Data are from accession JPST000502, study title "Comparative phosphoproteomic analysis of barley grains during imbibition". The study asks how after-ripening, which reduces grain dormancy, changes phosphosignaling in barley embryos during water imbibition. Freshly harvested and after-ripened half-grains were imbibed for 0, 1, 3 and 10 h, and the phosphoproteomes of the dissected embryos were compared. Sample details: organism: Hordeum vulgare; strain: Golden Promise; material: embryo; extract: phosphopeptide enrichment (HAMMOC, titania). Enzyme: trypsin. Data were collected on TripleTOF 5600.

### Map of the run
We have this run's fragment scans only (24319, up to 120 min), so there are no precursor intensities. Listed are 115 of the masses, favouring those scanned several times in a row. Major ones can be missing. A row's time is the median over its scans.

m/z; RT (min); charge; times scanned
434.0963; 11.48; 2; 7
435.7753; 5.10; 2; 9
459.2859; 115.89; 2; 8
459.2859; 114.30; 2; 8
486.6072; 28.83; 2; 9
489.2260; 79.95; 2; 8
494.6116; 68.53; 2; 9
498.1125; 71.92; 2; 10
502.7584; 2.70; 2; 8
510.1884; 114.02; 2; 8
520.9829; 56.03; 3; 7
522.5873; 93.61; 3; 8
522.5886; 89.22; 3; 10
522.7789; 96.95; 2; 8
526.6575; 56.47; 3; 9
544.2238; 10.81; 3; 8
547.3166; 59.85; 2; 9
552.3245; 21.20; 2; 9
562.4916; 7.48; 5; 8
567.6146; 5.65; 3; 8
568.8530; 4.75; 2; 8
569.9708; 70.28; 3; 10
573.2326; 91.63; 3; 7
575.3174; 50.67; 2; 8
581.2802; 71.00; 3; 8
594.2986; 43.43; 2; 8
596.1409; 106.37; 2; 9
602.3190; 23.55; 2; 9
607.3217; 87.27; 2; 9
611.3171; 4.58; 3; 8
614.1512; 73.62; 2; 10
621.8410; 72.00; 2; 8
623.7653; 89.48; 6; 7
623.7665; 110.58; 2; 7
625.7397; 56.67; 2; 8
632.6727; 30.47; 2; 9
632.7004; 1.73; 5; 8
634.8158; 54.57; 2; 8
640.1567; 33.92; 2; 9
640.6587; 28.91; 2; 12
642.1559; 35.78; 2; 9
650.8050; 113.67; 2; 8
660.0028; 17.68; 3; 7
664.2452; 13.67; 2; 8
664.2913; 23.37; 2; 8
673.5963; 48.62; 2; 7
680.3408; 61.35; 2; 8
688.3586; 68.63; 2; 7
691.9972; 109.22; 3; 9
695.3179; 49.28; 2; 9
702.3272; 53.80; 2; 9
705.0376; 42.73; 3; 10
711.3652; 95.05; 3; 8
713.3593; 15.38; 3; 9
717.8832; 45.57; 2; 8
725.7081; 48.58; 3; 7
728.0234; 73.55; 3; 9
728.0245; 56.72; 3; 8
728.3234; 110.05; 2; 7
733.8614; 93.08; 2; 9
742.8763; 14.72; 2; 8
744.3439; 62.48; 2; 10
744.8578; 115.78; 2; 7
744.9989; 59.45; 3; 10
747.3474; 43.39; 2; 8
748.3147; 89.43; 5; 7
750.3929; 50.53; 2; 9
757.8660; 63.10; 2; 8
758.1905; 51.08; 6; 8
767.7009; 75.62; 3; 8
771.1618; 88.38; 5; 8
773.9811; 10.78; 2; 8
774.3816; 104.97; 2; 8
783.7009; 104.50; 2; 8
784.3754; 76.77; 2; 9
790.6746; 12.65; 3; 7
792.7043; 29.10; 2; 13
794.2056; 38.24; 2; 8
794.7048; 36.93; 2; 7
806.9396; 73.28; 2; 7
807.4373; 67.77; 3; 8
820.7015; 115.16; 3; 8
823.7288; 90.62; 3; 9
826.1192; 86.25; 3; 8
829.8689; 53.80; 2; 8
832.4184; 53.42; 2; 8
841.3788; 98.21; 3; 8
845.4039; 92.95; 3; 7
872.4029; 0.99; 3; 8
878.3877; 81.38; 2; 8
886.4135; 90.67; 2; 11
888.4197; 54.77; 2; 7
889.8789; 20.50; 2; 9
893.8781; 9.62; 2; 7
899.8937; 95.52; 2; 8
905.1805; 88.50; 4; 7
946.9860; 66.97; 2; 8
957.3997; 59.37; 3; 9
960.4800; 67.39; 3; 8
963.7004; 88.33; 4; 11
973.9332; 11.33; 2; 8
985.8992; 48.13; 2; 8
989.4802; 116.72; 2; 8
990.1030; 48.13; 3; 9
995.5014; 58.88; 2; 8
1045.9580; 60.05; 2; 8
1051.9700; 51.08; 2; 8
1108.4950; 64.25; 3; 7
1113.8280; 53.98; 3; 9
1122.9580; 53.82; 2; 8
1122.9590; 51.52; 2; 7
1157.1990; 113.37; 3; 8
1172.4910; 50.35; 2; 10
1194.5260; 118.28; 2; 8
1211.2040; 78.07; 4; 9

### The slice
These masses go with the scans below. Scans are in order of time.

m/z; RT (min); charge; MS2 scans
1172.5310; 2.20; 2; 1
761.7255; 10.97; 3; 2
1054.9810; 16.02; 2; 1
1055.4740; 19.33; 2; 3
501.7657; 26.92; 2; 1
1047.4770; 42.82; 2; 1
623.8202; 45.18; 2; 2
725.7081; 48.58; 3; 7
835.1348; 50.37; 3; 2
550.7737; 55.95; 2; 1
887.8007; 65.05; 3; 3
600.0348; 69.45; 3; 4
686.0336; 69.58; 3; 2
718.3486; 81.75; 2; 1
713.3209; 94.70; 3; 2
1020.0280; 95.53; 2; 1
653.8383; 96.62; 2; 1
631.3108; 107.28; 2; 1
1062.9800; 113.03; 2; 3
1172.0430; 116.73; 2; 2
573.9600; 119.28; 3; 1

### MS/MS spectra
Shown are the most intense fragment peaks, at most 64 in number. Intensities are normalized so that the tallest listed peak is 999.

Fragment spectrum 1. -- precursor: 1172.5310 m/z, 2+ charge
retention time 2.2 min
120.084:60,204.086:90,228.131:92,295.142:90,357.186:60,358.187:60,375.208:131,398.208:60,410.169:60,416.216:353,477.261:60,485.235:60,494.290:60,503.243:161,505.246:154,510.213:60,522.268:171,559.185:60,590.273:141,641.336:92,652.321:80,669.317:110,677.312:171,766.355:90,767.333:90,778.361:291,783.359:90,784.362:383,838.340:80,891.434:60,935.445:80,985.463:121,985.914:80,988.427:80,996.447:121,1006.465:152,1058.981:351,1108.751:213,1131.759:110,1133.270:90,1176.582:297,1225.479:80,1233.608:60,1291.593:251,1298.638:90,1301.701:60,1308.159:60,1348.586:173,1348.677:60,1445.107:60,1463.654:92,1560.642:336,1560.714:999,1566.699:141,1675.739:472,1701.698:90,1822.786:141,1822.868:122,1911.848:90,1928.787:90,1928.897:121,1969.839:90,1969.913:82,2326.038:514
Top candidate: QVFFFDPDGN[+0.9840]GLEVTSSSPGDK
Estimated confidence: 0.99
Ion assignments: 416.216 [y4], 503.243 [y5], 590.273 [y6], 677.312 [y7], 778.361 [y8], 1006.465 [y10], 1176.582 [y12], 1291.593 [y13], 1463.654 [y15], 1560.714 [y16], 1675.739 [y17], 1822.786 [y18], 1969.839 [y19], 1058.981 [y20(2+)], 228.131 [b2], 375.208 [b3], 522.268 [b4], 784.362 [b6], 996.447 [b8], 1566.699 [b14], 398.208 [y4-H2O], 485.235 [y5-H2O], 357.186 [b3-H2O], 505.246 [b4-NH3], 652.321 [b5-NH3], 766.355 [b6-H2O], 767.333 [b6-NH3], 1911.848 [b18-NH3], 295.142 [internal FF], 410.169 [internal FFD]

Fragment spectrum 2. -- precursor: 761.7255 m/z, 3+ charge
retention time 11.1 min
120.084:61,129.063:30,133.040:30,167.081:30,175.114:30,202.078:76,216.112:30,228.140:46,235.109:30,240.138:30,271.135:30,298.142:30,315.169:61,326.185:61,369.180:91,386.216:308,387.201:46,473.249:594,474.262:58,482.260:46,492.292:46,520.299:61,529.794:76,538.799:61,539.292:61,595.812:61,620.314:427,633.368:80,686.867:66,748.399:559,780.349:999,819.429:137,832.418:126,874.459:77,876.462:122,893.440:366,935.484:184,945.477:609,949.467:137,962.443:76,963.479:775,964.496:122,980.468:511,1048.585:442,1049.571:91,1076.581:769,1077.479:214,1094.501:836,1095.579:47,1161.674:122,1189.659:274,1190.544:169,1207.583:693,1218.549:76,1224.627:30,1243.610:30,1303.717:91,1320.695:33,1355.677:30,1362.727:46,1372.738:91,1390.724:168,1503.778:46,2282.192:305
Top candidate: RLYSLDAGSIINSLC[+57.0215]FSPNR
Estimated confidence: 0.99
Ion assignments: 386.216 [y3], 473.249 [y4], 620.314 [y5], 780.349 [y6], 893.440 [y7], 980.468 [y8], 1094.501 [y9], 1207.583 [y10], 1320.695 [y11], 633.368 [b5], 748.399 [b6], 819.429 [b7], 876.462 [b8], 963.479 [b9], 1076.581 [b10], 538.799 [b10(2+)], 1189.659 [b11], 1303.717 [b12], 1390.724 [b13], 832.418 [b15(2+)], 949.467 [b17(2+)], 962.443 [y8-H2O], 1077.479 [y9-NH3], 1190.544 [y10-NH3], 945.477 [b9-H2O], 529.794 [b10-H2O(2+)], 1372.738 [b13-H2O], 686.867 [b13-H2O(2+)], 1048.585 [a10], 235.109 [internal FS], 315.169 [internal INS]

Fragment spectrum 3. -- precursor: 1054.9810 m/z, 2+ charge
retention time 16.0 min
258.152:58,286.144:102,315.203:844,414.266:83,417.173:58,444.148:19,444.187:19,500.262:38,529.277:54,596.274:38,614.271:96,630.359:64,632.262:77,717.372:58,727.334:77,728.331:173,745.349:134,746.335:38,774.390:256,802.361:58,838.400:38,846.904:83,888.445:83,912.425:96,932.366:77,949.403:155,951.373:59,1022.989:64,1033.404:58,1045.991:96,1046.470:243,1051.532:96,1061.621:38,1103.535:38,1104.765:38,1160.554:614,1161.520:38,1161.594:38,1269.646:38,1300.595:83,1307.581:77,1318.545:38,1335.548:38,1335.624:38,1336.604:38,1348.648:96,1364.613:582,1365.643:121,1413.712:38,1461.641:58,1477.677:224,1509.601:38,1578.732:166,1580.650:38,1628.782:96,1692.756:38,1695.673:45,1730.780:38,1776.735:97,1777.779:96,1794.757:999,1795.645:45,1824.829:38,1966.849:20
Top candidate: DAVMNTIGM[+15.9949]GGGTNGSTDVPAK
Estimated confidence: 0.99
Ion assignments: 315.203 [y3], 414.266 [y4], 717.372 [y7], 774.390 [y8], 888.445 [y9], 1103.535 [y12], 1160.554 [y13], 1307.581 [y14], 1364.613 [y15], 1477.677 [y16], 1578.732 [y17], 1692.756 [y18], 846.904 [y18(2+)], 912.425 [y19(2+)], 286.144 [b3], 417.173 [b4], 632.262 [b6], 745.349 [b7], 802.361 [b8], 949.403 [b9], 1335.548 [b14], 1580.650 [b17], 1695.673 [b18], 1794.757 [b19], 1300.595 [y15-CH4SO], 1628.782 [y18-CH4SO], 838.400 [y18-NH3(2+)], 614.271 [b6-H2O], 727.334 [b7-H2O], 728.331 [b7-NH3], 932.366 [b9-NH3], 1318.545 [b14-NH3], 1776.735 [b19-H2O], 1045.991 [prec-H2O(2+)], 1046.470 [prec-NH3(2+)]

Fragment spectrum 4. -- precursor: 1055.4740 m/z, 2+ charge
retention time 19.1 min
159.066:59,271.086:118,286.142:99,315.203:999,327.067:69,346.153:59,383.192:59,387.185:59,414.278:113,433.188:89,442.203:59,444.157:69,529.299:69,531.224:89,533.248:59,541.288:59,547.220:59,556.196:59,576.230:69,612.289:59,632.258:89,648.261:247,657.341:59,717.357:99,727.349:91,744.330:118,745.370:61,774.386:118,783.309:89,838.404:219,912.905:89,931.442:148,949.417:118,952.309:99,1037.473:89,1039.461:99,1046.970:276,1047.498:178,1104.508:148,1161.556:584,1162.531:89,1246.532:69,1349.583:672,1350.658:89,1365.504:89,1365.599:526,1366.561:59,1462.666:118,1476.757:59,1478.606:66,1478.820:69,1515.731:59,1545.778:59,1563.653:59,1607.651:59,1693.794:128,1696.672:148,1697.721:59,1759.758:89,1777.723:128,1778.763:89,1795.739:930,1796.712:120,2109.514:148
Relative to scan 3, the neutral mass is about 0.99 Da heavier. The peaks in common include scan 3's b3, b9, y3 and y8. Moved by the same mass, divided by the ion's charge: scan 3's b18 to 1696.672, b19 to 1795.739, y12 to 1104.508, y13 to 1161.556, y19(2+) to 912.905.
Top candidate: DAVM[+15.9949]NTIGMGGGTN[+0.9840]GSTDVPAK
Estimated confidence: 0.90
Competing matches: DAVMNTIGM[+15.9949]GGGTN[+0.9840]GSTDVPAK (prob. 0.05)
Too few site-determining ions to place the modification firmly.
Ion assignments (first sequence): 315.203 [y3], 414.278 [y4], 529.299 [y5], 774.386 [y8], 1047.498 [y11], 1104.508 [y12], 1161.556 [y13], 1349.583 [y15], 1462.666 [y16], 912.905 [y19(2+)], 286.142 [b3], 547.220 [b5], 648.261 [b6], 949.417 [b9], 1696.672 [b18], 1795.739 [b19], 744.330 [b7-NH3], 1563.653 [b17-H2O], 1777.723 [b19-H2O], 1046.970 [prec-NH3(2+)], 383.192 [internal DVPA]

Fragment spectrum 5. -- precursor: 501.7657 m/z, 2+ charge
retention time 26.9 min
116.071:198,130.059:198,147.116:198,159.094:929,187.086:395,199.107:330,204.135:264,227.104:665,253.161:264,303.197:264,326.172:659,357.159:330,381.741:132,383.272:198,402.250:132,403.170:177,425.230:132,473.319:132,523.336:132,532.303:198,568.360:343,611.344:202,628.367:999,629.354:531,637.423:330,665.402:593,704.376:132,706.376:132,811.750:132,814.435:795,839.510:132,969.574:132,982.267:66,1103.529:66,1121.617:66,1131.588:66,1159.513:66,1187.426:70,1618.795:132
Top candidate: TSWPEVVGK
Estimated confidence: 0.95
Ion assignments: 204.135 [y2], 303.197 [y3], 628.367 [y6], 814.435 [y7], 611.344 [y6-NH3], 357.159 [b3-H2O], 326.172 [internal PEV], 159.094 [imm(W)]

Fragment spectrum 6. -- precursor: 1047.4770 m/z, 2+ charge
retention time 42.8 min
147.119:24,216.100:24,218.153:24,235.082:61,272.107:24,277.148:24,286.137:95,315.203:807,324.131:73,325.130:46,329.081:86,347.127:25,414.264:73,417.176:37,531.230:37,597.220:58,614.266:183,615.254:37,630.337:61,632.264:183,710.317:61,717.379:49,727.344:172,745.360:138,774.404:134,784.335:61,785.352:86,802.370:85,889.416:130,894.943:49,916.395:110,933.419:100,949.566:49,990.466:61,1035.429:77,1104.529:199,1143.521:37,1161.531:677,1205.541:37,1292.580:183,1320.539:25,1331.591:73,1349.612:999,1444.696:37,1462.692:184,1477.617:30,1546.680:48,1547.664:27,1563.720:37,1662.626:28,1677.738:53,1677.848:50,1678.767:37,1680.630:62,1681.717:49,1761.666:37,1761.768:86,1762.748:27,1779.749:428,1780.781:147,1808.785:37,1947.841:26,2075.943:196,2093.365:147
Against scan 4, the neutral mass is about 15.99 Da lighter. Recurring here: that scan's b3, y3, y12, y13, y15 and y16. Moved by the same mass: scan 4's b5 to 531.230, b6 to 632.264, b9 to 933.419, b19 to 1779.749.
Top candidate: DAVMNTIGMGGGTN[+0.9840]GSTDVPAK
Estimated confidence: 0.99
Ion assignments: 218.153 [y2], 315.203 [y3], 414.264 [y4], 630.337 [y6], 717.379 [y7], 774.404 [y8], 889.416 [y9], 990.466 [y10], 1104.529 [y12], 1161.531 [y13], 1292.580 [y14], 1349.612 [y15], 1462.692 [y16], 1563.720 [y17], 1808.785 [y19], 286.137 [b3], 417.176 [b4], 531.230 [b5], 632.264 [b6], 745.360 [b7], 802.370 [b8], 933.419 [b9], 1205.541 [b13], 1320.539 [b14], 1779.749 [b19], 1947.841 [b21], 1143.521 [y13-H2O], 1331.591 [y15-H2O], 1444.696 [y16-H2O], 1546.680 [y17-NH3], 614.266 [b6-H2O], 615.254 [b6-NH3], 727.344 [b7-H2O], 785.352 [b8-NH3], 916.395 [b9-NH3], 1547.664 [b17-H2O], 1761.768 [b19-H2O], 1762.748 [b19-NH3], 216.100 [internal NT]

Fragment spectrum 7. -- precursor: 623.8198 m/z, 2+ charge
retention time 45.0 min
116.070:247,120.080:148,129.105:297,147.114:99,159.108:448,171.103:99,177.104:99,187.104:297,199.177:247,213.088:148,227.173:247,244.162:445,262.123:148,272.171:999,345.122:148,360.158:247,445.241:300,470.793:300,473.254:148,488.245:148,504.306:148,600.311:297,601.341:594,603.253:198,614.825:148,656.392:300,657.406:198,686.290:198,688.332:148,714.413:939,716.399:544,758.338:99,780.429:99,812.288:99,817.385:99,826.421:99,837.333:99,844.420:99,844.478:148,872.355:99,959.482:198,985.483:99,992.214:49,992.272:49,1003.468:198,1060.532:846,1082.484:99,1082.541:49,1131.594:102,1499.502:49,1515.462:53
Top candidate: SVTDQPDFLKP
Estimated confidence: 0.98
Ion assignments: 116.070 [y1], 244.162 [y2], 716.399 [y6], 959.482 [y8], 1060.532 [y9], 1003.468 [b9], 601.341 [y5-H2O], 614.825 [prec-H2O(2+)], 120.080 [imm(F)]

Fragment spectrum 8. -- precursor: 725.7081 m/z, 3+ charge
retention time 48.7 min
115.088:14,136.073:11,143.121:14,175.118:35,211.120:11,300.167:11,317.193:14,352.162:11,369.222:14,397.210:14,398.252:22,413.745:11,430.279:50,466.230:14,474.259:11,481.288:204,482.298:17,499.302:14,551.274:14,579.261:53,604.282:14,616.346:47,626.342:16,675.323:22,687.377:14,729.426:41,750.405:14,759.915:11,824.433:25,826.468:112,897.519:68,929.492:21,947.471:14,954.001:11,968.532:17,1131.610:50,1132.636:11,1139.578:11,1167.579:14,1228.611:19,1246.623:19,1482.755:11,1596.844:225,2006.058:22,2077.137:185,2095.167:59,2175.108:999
Top candidate: VAART[+79.9663]PPRDYAAPLGELAAR
Estimated confidence: 0.99
Ion assignments: 175.118 [y1], 317.193 [y3], 430.279 [y4], 616.346 [y6], 729.426 [y7], 826.468 [y8], 413.745 [y8(2+)], 897.519 [y9], 1131.610 [y11], 1246.623 [y12], 750.405 [y14(2+)], 1596.844 [y15], 398.252 [b4], 579.261 [b5], 604.282 [b10(2+)], 675.323 [b12(2+)], 300.167 [y3-NH3], 1228.611 [y12-H2O], 1482.755 [y14-NH3], 954.001 [y18-H3PO4(2+)], 481.288 [b5-H3PO4], 626.342 [b12-H3PO4(2+)], 759.915 [b15-H3PO4(2+)], 824.433 [b16-H3PO4(2+)], 551.274 [a5], 2175.108 [prec], 397.210 [internal PLGE], 136.073 [imm(Y)]

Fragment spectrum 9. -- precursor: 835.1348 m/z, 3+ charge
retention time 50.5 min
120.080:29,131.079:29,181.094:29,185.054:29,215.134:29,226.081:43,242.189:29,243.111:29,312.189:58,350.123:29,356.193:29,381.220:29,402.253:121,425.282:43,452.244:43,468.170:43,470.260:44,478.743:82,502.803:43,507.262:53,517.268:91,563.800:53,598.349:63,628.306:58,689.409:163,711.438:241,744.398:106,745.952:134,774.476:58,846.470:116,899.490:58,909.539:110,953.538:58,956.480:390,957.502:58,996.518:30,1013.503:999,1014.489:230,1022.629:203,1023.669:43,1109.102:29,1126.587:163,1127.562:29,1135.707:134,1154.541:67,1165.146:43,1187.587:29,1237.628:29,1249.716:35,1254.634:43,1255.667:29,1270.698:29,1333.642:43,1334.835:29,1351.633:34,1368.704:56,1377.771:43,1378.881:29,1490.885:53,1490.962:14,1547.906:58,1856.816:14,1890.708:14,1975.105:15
Top candidate: KLQDLLPTIINQLGPDNLDNLR
Estimated confidence: 0.99
Ion assignments: 402.253 [y3], 517.268 [y4], 744.398 [y6], 956.480 [y8], 478.743 [y8(2+)], 1013.503 [y9], 507.262 [y9(2+)], 1126.587 [y10], 563.800 [y10(2+)], 1254.634 [y11], 1368.704 [y12], 953.538 [y17(2+)], 242.189 [b2], 598.349 [b5], 711.438 [b6], 909.539 [b8], 1022.629 [b9], 1135.707 [b10], 689.409 [b12(2+)], 1490.885 [b13], 745.952 [b13(2+)], 1547.906 [b14], 774.476 [b14(2+)], 1165.146 [b21(2+)], 1237.628 [y11-NH3], 502.803 [b9-H2O(2+)], 243.111 [internal NQ], 356.193 [internal INQ], 470.260 [internal LQDL]

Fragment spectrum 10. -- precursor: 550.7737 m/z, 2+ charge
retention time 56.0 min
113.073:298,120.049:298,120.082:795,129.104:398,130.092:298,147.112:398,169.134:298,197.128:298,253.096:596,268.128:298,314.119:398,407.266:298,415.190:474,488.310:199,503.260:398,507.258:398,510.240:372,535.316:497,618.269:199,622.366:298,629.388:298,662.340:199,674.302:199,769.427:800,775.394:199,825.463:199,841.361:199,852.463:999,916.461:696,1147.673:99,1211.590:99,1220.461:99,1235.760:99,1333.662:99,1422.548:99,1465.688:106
Top candidate: SPM[+15.9949]FSQFIK
Estimated confidence: 0.99
Ion assignments: 147.112 [y1], 407.266 [y3], 535.316 [y4], 622.366 [y5], 769.427 [y6], 916.461 [y7], 507.258 [y8(2+)], 841.361 [b7], 129.104 [y1-H2O], 852.463 [y7-CH4SO], 268.128 [b3-CH4SO], 314.119 [b3-H2O], 510.240 [internal FSQF], 120.082 [imm(F)]

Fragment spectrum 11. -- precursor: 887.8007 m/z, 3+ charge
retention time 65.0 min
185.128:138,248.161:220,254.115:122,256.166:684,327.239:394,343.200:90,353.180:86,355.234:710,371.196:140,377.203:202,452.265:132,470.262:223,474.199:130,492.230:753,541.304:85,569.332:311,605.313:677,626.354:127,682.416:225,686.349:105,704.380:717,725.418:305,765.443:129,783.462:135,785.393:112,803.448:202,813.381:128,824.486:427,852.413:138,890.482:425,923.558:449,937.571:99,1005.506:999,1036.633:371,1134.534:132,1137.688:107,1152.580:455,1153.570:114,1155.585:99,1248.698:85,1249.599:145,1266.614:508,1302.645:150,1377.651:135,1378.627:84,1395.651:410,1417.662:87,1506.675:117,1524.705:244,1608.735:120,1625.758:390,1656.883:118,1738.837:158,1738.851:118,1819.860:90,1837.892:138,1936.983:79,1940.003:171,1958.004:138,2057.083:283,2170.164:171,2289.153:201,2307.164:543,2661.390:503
Top candidate: IAAVPSSVVVLTEENFDSVVLDETK
Estimated confidence: 0.99
Ion assignments: 248.161 [y2], 377.203 [y3], 492.230 [y4], 605.313 [y5], 704.380 [y6], 803.448 [y7], 890.482 [y8], 1005.506 [y9], 1152.580 [y10], 1266.614 [y11], 1395.651 [y12], 1524.705 [y13], 1625.758 [y14], 813.381 [y14(2+)], 1738.837 [y15], 1837.892 [y16], 1936.983 [y17], 2307.164 [y21], 185.128 [b2], 256.166 [b3], 355.234 [b4], 626.354 [b7], 725.418 [b8], 824.486 [b9], 923.558 [b10], 1036.633 [b11], 1137.688 [b12], 1656.883 [b16], 1958.004 [b19], 2057.083 [b20], 2170.164 [b21], 1249.599 [y11-NH3], 1377.651 [y12-H2O], 1378.627 [y12-NH3], 1506.675 [y13-H2O], 1608.735 [y14-NH3], 2289.153 [y21-H2O], 1940.003 [b19-H2O], 327.239 [a4], 2661.390 [prec], 470.262 [internal PSSVV], 569.332 [internal PSSVVV]

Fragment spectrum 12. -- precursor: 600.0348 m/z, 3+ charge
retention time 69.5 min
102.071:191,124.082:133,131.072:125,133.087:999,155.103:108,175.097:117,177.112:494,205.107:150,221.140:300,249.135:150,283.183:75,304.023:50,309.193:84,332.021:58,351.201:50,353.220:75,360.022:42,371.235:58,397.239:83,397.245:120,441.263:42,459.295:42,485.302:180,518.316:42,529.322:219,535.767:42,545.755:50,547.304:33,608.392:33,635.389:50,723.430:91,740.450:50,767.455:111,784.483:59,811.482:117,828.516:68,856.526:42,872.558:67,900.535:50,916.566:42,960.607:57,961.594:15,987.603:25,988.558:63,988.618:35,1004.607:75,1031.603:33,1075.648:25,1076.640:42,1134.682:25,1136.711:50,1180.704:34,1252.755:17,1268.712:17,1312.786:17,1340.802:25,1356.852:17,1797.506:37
Top candidate: unassigned

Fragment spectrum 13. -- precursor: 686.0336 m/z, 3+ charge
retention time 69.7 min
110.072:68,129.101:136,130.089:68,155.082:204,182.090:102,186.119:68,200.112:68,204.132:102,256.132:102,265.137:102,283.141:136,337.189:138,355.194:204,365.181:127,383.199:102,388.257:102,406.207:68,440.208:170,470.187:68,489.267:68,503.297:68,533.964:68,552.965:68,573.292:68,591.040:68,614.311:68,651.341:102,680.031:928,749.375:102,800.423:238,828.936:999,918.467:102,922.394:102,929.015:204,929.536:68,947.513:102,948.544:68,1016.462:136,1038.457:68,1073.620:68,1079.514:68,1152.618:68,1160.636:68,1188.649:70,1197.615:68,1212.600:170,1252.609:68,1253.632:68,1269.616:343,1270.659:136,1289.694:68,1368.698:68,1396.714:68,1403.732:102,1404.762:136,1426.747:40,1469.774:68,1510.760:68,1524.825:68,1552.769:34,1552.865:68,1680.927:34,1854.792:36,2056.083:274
Top candidate: QATVGPVNTDRPGLFDLAGK
Estimated confidence: 0.90
Ion assignments: 204.132 [y2], 388.257 [y4], 1073.620 [y10], 1188.649 [y11], 1289.694 [y12], 1403.732 [y13], 800.423 [y15(2+)], 828.936 [y16(2+)], 929.015 [y18(2+)], 129.101 [y1-H2O], 186.119 [y4-NH3(2+)], 182.090 [b2-H2O], 283.141 [b3-H2O], 383.199 [b4-NH3], 440.208 [b5-NH3], 918.467 [b18-NH3(2+)], 680.031 [prec-H2O(3+)], 2056.083 [prec], 155.082 [internal GP]

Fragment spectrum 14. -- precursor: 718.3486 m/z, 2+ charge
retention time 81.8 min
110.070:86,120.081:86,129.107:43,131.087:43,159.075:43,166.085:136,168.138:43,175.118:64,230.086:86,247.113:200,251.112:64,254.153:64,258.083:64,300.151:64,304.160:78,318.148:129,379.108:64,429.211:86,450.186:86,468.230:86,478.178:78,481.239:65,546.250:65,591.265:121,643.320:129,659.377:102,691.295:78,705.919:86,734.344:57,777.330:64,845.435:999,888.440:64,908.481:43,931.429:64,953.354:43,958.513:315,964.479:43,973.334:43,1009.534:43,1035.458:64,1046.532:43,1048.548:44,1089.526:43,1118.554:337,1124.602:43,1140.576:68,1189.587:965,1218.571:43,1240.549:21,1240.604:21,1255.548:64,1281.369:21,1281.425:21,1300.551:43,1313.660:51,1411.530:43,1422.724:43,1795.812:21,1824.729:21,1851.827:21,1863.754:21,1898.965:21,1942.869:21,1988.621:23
Top candidate: VM[+15.9949]AC[+57.0215]IGELLEER
Estimated confidence: 0.99
Ion assignments: 175.118 [y1], 304.160 [y2], 659.377 [y5], 845.435 [y7], 958.513 [y8], 1118.554 [y9], 1189.587 [y10], 247.113 [b2], 318.148 [b3], 478.178 [b4], 591.265 [b5], 777.330 [b7], 450.186 [a4], 379.108 [internal M[+15.9949]AC[+57.0215]]

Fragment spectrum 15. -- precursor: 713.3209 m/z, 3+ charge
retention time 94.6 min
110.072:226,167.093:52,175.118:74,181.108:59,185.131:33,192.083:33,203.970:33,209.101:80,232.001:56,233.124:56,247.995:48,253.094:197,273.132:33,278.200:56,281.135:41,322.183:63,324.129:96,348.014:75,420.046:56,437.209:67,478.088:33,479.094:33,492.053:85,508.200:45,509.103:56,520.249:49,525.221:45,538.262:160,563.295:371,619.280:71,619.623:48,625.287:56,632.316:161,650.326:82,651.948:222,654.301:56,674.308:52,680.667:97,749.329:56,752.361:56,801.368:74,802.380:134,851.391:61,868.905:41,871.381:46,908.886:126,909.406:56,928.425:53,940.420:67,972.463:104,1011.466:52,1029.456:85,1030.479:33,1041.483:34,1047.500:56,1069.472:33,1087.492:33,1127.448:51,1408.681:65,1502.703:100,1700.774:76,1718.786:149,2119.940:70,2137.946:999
Top candidate: LAHDTPYGRPANDS[+79.9663]PYQR
Estimated confidence: 0.90
Ion assignments: 175.118 [y1], 563.295 [y4], 1127.448 [y9], 908.886 [y15(2+)], 651.948 [y16(3+)], 185.131 [b2], 322.183 [b3], 437.209 [b4], 538.262 [b5], 1408.681 [b13], 632.316 [y5-H3PO4], 1029.456 [y9-H3PO4], 1502.703 [y13-H3PO4], 802.380 [y14-H3PO4(2+)], 1718.786 [y15-H3PO4], 928.425 [y16-H3PO4(2+)], 520.249 [b5-H2O], 680.667 [prec-H3PO4(3+)], 1069.472 [prec(2+)], 2137.946 [prec], 324.129 [internal AHD], 110.072 [imm(H)]

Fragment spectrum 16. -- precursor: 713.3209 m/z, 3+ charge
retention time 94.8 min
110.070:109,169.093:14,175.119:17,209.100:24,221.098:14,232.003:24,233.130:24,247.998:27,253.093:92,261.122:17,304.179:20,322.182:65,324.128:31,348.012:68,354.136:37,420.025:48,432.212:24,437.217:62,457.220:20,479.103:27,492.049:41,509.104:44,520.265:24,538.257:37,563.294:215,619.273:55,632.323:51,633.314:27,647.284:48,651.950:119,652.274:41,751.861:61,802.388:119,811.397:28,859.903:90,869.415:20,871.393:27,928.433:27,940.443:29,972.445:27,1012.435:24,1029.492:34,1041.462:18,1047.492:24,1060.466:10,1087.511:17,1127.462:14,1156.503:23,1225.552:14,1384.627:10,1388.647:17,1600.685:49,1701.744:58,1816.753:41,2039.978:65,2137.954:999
The same precursor as scan 15 and at about the same time. Shared peaks include scan 15's b3, b4, b5, y1, y4, y9 and y16(3+).
Top candidate: LAHDTPYGRPANDS[+79.9663]PYQR
Estimated confidence: 0.99
Ion assignments: 175.119 [y1], 563.294 [y4], 1127.462 [y9], 1600.685 [y13], 1701.744 [y14], 1816.753 [y15], 651.950 [y16(3+)], 322.182 [b3], 437.217 [b4], 538.257 [b5], 632.323 [y5-H3PO4], 1029.492 [y9-H3PO4], 751.861 [y13-H3PO4(2+)], 802.388 [y14-H3PO4(2+)], 859.903 [y15-H3PO4(2+)], 928.433 [y16-H3PO4(2+)], 304.179 [b3-H2O], 869.415 [b16-H3PO4(2+)], 2137.954 [prec], 324.128 [internal AHD], 110.070 [imm(H)]

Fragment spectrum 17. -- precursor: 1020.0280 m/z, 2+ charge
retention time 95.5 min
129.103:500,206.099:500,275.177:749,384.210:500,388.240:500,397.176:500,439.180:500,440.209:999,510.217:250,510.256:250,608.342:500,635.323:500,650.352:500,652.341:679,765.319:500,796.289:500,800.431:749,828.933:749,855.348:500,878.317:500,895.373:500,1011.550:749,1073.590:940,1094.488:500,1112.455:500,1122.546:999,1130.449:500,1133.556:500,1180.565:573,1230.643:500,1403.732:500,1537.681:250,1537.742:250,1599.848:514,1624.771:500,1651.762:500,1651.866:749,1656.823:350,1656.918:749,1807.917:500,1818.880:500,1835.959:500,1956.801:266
Compared with scan 13, the neutral mass is about 17.04 Da lighter. The peaks in common include scan 13's y13, y15(2+) and y16(2+).
Top candidate: [-17.0265]-QATVGPVNTDRPGLFDLAGK
Estimated confidence: 0.90
Ion assignments: 650.352 [y6], 1073.590 [y10], 1403.732 [y13], 1599.848 [y15], 800.431 [y15(2+)], 828.933 [y16(2+)], 440.209 [b5], 1122.546 [b11], 1835.959 [b18], 129.103 [y1-H2O], 1818.880 [b18-NH3]

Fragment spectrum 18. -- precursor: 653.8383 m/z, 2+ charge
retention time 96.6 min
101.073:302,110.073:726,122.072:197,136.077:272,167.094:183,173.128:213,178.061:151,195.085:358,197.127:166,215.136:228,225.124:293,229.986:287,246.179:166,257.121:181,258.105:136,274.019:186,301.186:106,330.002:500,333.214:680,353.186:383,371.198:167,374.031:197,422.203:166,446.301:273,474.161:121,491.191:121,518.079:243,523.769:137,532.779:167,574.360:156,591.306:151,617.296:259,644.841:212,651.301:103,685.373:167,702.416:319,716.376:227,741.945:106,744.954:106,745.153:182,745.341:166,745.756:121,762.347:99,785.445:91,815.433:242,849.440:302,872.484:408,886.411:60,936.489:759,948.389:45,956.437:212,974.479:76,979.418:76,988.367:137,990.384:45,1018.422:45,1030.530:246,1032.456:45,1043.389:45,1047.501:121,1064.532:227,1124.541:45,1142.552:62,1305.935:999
Top candidate: ELQSM[+15.9949]QQLSVK
Estimated confidence: 0.99
Ion assignments: 246.179 [y2], 333.214 [y3], 446.301 [y4], 574.360 [y5], 702.416 [y6], 849.440 [y7], 936.489 [y8], 1064.532 [y9], 532.779 [y9(2+)], 371.198 [b3], 974.479 [b8], 872.484 [y8-CH4SO], 1047.501 [y9-NH3], 523.769 [y9-H2O(2+)], 225.124 [b2-H2O], 353.186 [b3-H2O], 956.437 [b8-H2O], 1142.552 [b10-H2O], 215.136 [a2], 644.841 [prec-H2O(2+)], 491.191 [internal QSM[+15.9949]Q], 101.073 [imm(Q)]

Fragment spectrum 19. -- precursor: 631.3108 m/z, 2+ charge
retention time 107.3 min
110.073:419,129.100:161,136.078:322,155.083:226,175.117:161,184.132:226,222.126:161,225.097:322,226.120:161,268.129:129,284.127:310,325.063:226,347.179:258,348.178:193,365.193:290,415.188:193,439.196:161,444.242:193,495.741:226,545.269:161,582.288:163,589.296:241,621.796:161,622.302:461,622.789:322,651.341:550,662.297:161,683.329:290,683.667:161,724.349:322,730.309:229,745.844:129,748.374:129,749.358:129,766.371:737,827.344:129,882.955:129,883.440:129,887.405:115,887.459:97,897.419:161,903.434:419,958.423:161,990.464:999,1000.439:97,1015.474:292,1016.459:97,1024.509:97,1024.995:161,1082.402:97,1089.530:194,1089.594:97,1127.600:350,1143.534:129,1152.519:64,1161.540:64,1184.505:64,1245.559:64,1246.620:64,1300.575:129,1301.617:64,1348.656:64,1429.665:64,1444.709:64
Top candidate: ATVSHDSELFR
Estimated confidence: 0.98
Ion assignments: 175.117 [y1], 651.341 [y5], 766.371 [y6], 903.434 [y7], 990.464 [y8], 495.741 [y8(2+)], 1089.530 [y9], 545.269 [y9(2+)], 827.344 [b8], 748.374 [y6-H2O], 749.358 [y6-NH3], 155.083 [b2-H2O], 622.302 [prec-H2O(2+)], 622.789 [prec-NH3(2+)], 110.073 [imm(H)]

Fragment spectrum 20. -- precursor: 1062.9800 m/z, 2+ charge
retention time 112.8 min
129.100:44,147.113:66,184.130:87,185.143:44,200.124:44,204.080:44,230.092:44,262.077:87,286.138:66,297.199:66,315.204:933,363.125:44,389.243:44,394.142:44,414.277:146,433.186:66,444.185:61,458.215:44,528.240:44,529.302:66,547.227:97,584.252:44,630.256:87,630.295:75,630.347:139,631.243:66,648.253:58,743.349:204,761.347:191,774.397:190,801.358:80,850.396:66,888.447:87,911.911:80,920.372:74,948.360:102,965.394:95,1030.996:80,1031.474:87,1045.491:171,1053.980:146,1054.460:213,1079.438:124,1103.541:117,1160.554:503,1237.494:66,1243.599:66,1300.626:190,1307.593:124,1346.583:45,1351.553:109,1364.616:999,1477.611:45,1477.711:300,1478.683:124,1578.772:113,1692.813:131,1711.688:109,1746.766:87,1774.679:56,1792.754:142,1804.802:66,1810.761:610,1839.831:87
Compared with scan 3, the neutral mass is about 16.00 Da heavier. Shared peaks include that scan's b3, y3, y8, y9, y12, y13, y14 and y15. Moved by the same mass: that scan's b6 to 648.253, b7 to 761.347, b9 to 965.394, b14 to 1351.553, b18 to 1711.688.
Top candidate: DAVM[+15.9949]NTIGM[+15.9949]GGGTNGSTDVPAK
Estimated confidence: 0.99
Ion assignments: 147.113 [y1], 315.204 [y3], 414.277 [y4], 529.302 [y5], 630.347 [y6], 774.397 [y8], 888.447 [y9], 1103.541 [y12], 1160.554 [y13], 1307.593 [y14], 1364.616 [y15], 1477.711 [y16], 1578.772 [y17], 1692.813 [y18], 1839.831 [y19], 286.138 [b3], 547.227 [b5], 648.253 [b6], 761.347 [b7], 965.394 [b9], 1079.438 [b11], 1351.553 [b14], 1711.688 [b18], 1810.761 [b19], 1243.599 [y14-CH4SO], 1346.583 [y15-H2O], 911.911 [y19-NH3(2+)], 630.256 [b6-H2O], 631.243 [b6-NH3], 743.349 [b7-H2O], 801.358 [b8-NH3], 1477.611 [b16-H2O], 1746.766 [b19-CH4SO], 1792.754 [b19-H2O], 1053.980 [prec-H2O(2+)], 1054.460 [prec-NH3(2+)]

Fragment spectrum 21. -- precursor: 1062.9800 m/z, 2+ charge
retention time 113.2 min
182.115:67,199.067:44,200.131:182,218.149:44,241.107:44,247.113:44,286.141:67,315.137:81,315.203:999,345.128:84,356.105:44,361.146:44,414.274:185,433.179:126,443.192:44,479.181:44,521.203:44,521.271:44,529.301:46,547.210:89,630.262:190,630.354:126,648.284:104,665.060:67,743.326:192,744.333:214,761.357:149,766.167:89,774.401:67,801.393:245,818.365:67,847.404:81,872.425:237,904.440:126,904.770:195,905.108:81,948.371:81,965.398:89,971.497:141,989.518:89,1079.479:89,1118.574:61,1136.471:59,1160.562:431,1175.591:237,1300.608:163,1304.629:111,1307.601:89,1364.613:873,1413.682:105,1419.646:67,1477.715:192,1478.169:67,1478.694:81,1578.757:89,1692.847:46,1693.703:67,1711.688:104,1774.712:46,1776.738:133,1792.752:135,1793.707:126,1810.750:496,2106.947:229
The same precursor as scan 20 and at about the same time. Shared peaks include scan 20's y5, y6, y8, y13, y14, y15, y16 and y17.
Top candidate: DAVM[+15.9949]NTIGM[+15.9949]GGGTNGSTDVPAK
Estimated confidence: 0.99
Ion assignments: 218.149 [y2], 315.203 [y3], 414.274 [y4], 529.301 [y5], 630.354 [y6], 774.401 [y8], 1160.562 [y13], 1307.601 [y14], 1364.613 [y15], 1477.715 [y16], 1578.757 [y17], 286.141 [b3], 433.179 [b4], 547.210 [b5], 761.357 [b7], 818.365 [b8], 965.398 [b9], 1136.471 [b12], 1711.688 [b18], 1810.750 [b19], 971.497 [y10-H2O], 1300.608 [y15-CH4SO], 630.262 [b6-H2O], 743.326 [b7-H2O], 744.333 [b7-NH3], 948.371 [b9-NH3], 1693.703 [b18-H2O], 1792.752 [b19-H2O], 1793.707 [b19-NH3], 247.113 [internal VM[+15.9949]]

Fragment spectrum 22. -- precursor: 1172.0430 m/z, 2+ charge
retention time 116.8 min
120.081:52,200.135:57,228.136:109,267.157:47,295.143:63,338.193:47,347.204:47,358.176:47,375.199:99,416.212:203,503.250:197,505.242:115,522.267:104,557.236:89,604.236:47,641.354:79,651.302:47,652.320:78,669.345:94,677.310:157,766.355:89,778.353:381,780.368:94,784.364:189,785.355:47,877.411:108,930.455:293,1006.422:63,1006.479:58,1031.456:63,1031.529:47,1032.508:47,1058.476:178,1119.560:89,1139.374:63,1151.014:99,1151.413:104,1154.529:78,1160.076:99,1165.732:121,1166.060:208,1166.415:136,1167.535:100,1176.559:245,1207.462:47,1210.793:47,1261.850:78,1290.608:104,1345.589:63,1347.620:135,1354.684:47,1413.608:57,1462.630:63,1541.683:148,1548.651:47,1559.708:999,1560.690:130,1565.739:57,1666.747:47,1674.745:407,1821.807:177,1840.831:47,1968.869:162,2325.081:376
Against scan 1, this peptide measures about 0.98 Da lighter. The peaks in common include scan 1's b4, b6, y4, y5, y7, y8, y10 and y12. Moved by the same mass: scan 1's b14 to 1565.739, y13 to 1290.608, y16 to 1559.708, y17 to 1674.745, y18 to 1821.807.
Top candidate: QVFFFDPDGNGLEVTSSSPGDK
Estimated confidence: 0.99
Ion assignments: 416.212 [y4], 503.250 [y5], 677.310 [y7], 778.353 [y8], 877.411 [y9], 1006.479 [y10], 1119.560 [y11], 1176.559 [y12], 1290.608 [y13], 1347.620 [y14], 1559.708 [y16], 780.368 [y16(2+)], 1674.745 [y17], 1821.807 [y18], 1968.869 [y19], 1058.476 [y20(2+)], 228.136 [b2], 375.199 [b3], 522.267 [b4], 669.345 [b5], 784.364 [b6], 1565.739 [b14], 1666.747 [b15], 1840.831 [b17], 1541.683 [y16-H2O], 358.176 [b3-NH3], 505.242 [b4-NH3], 652.320 [b5-NH3], 766.355 [b6-H2O], 347.204 [a3], 295.143 [internal FF], 557.236 [internal FFFD], 120.081 [imm(F)]

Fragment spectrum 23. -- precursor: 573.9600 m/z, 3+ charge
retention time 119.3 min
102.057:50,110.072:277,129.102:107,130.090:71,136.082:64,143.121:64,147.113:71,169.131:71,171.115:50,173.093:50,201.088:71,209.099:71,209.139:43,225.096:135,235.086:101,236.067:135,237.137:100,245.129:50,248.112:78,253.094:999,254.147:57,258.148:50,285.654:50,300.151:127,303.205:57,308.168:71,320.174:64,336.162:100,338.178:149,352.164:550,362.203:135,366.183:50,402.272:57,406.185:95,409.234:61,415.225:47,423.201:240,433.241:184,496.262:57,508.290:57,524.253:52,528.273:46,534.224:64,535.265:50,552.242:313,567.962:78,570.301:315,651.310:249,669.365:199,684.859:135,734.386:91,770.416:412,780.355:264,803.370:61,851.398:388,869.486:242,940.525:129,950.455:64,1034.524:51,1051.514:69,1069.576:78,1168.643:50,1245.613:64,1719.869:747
Top candidate: DHVAEVEAVTVHASQK
Estimated confidence: 0.99
Ion assignments: 147.113 [y1], 362.203 [y3], 433.241 [y4], 570.301 [y5], 285.654 [y5(2+)], 669.365 [y6], 770.416 [y7], 869.486 [y8], 940.525 [y9], 1069.576 [y10], 1168.643 [y11], 684.859 [y13(2+)], 734.386 [y14(2+)], 253.094 [b2], 352.164 [b3], 423.201 [b4], 552.242 [b5], 651.310 [b6], 780.355 [b7], 851.398 [b8], 950.455 [b9], 1051.514 [b10], 129.102 [y1-H2O], 258.148 [y2-NH3], 173.093 [y3-NH3(2+)], 415.225 [y4-H2O], 235.086 [b2-H2O], 534.224 [b5-H2O], 225.096 [a2], 567.962 [prec-H2O(3+)], 1719.869 [prec], 201.088 [internal AE], 209.139 [internal HV-CO], 237.137 [internal HV], 102.057 [imm(E)], 110.072 [imm(H)]

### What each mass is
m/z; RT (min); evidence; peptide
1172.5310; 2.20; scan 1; QVFFFDPDGN[+0.9840]GLEVTSSSPGDK
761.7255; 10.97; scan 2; RLYSLDAGSIINSLC[+57.0215]FSPNR
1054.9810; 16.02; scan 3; DAVMNTIGM[+15.9949]GGGTNGSTDVPAK
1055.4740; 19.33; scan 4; DAVM[+15.9949]NTIGMGGGTN[+0.9840]GSTDVPAK (site uncertain)
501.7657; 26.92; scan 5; TSWPEVVGK
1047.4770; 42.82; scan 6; DAVMNTIGMGGGTN[+0.9840]GSTDVPAK
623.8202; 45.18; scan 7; SVTDQPDFLKP
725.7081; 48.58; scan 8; VAART[+79.9663]PPRDYAAPLGELAAR
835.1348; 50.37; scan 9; KLQDLLPTIINQLGPDNLDNLR
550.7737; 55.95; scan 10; SPM[+15.9949]FSQFIK
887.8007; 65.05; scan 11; IAAVPSSVVVLTEENFDSVVLDETK
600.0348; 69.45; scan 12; unknown
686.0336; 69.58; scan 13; QATVGPVNTDRPGLFDLAGK
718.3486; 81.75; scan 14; VM[+15.9949]AC[+57.0215]IGELLEER
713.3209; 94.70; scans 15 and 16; LAHDTPYGRPANDS[+79.9663]PYQR
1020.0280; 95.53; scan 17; [-17.0265]-QATVGPVNTDRPGLFDLAGK
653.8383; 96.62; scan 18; ELQSM[+15.9949]QQLSVK
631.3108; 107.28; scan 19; ATVSHDSELFR
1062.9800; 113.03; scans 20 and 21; DAVM[+15.9949]NTIGM[+15.9949]GGGTNGSTDVPAK
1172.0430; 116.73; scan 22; QVFFFDPDGNGLEVTSSSPGDK
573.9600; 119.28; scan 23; DHVAEVEAVTVHASQK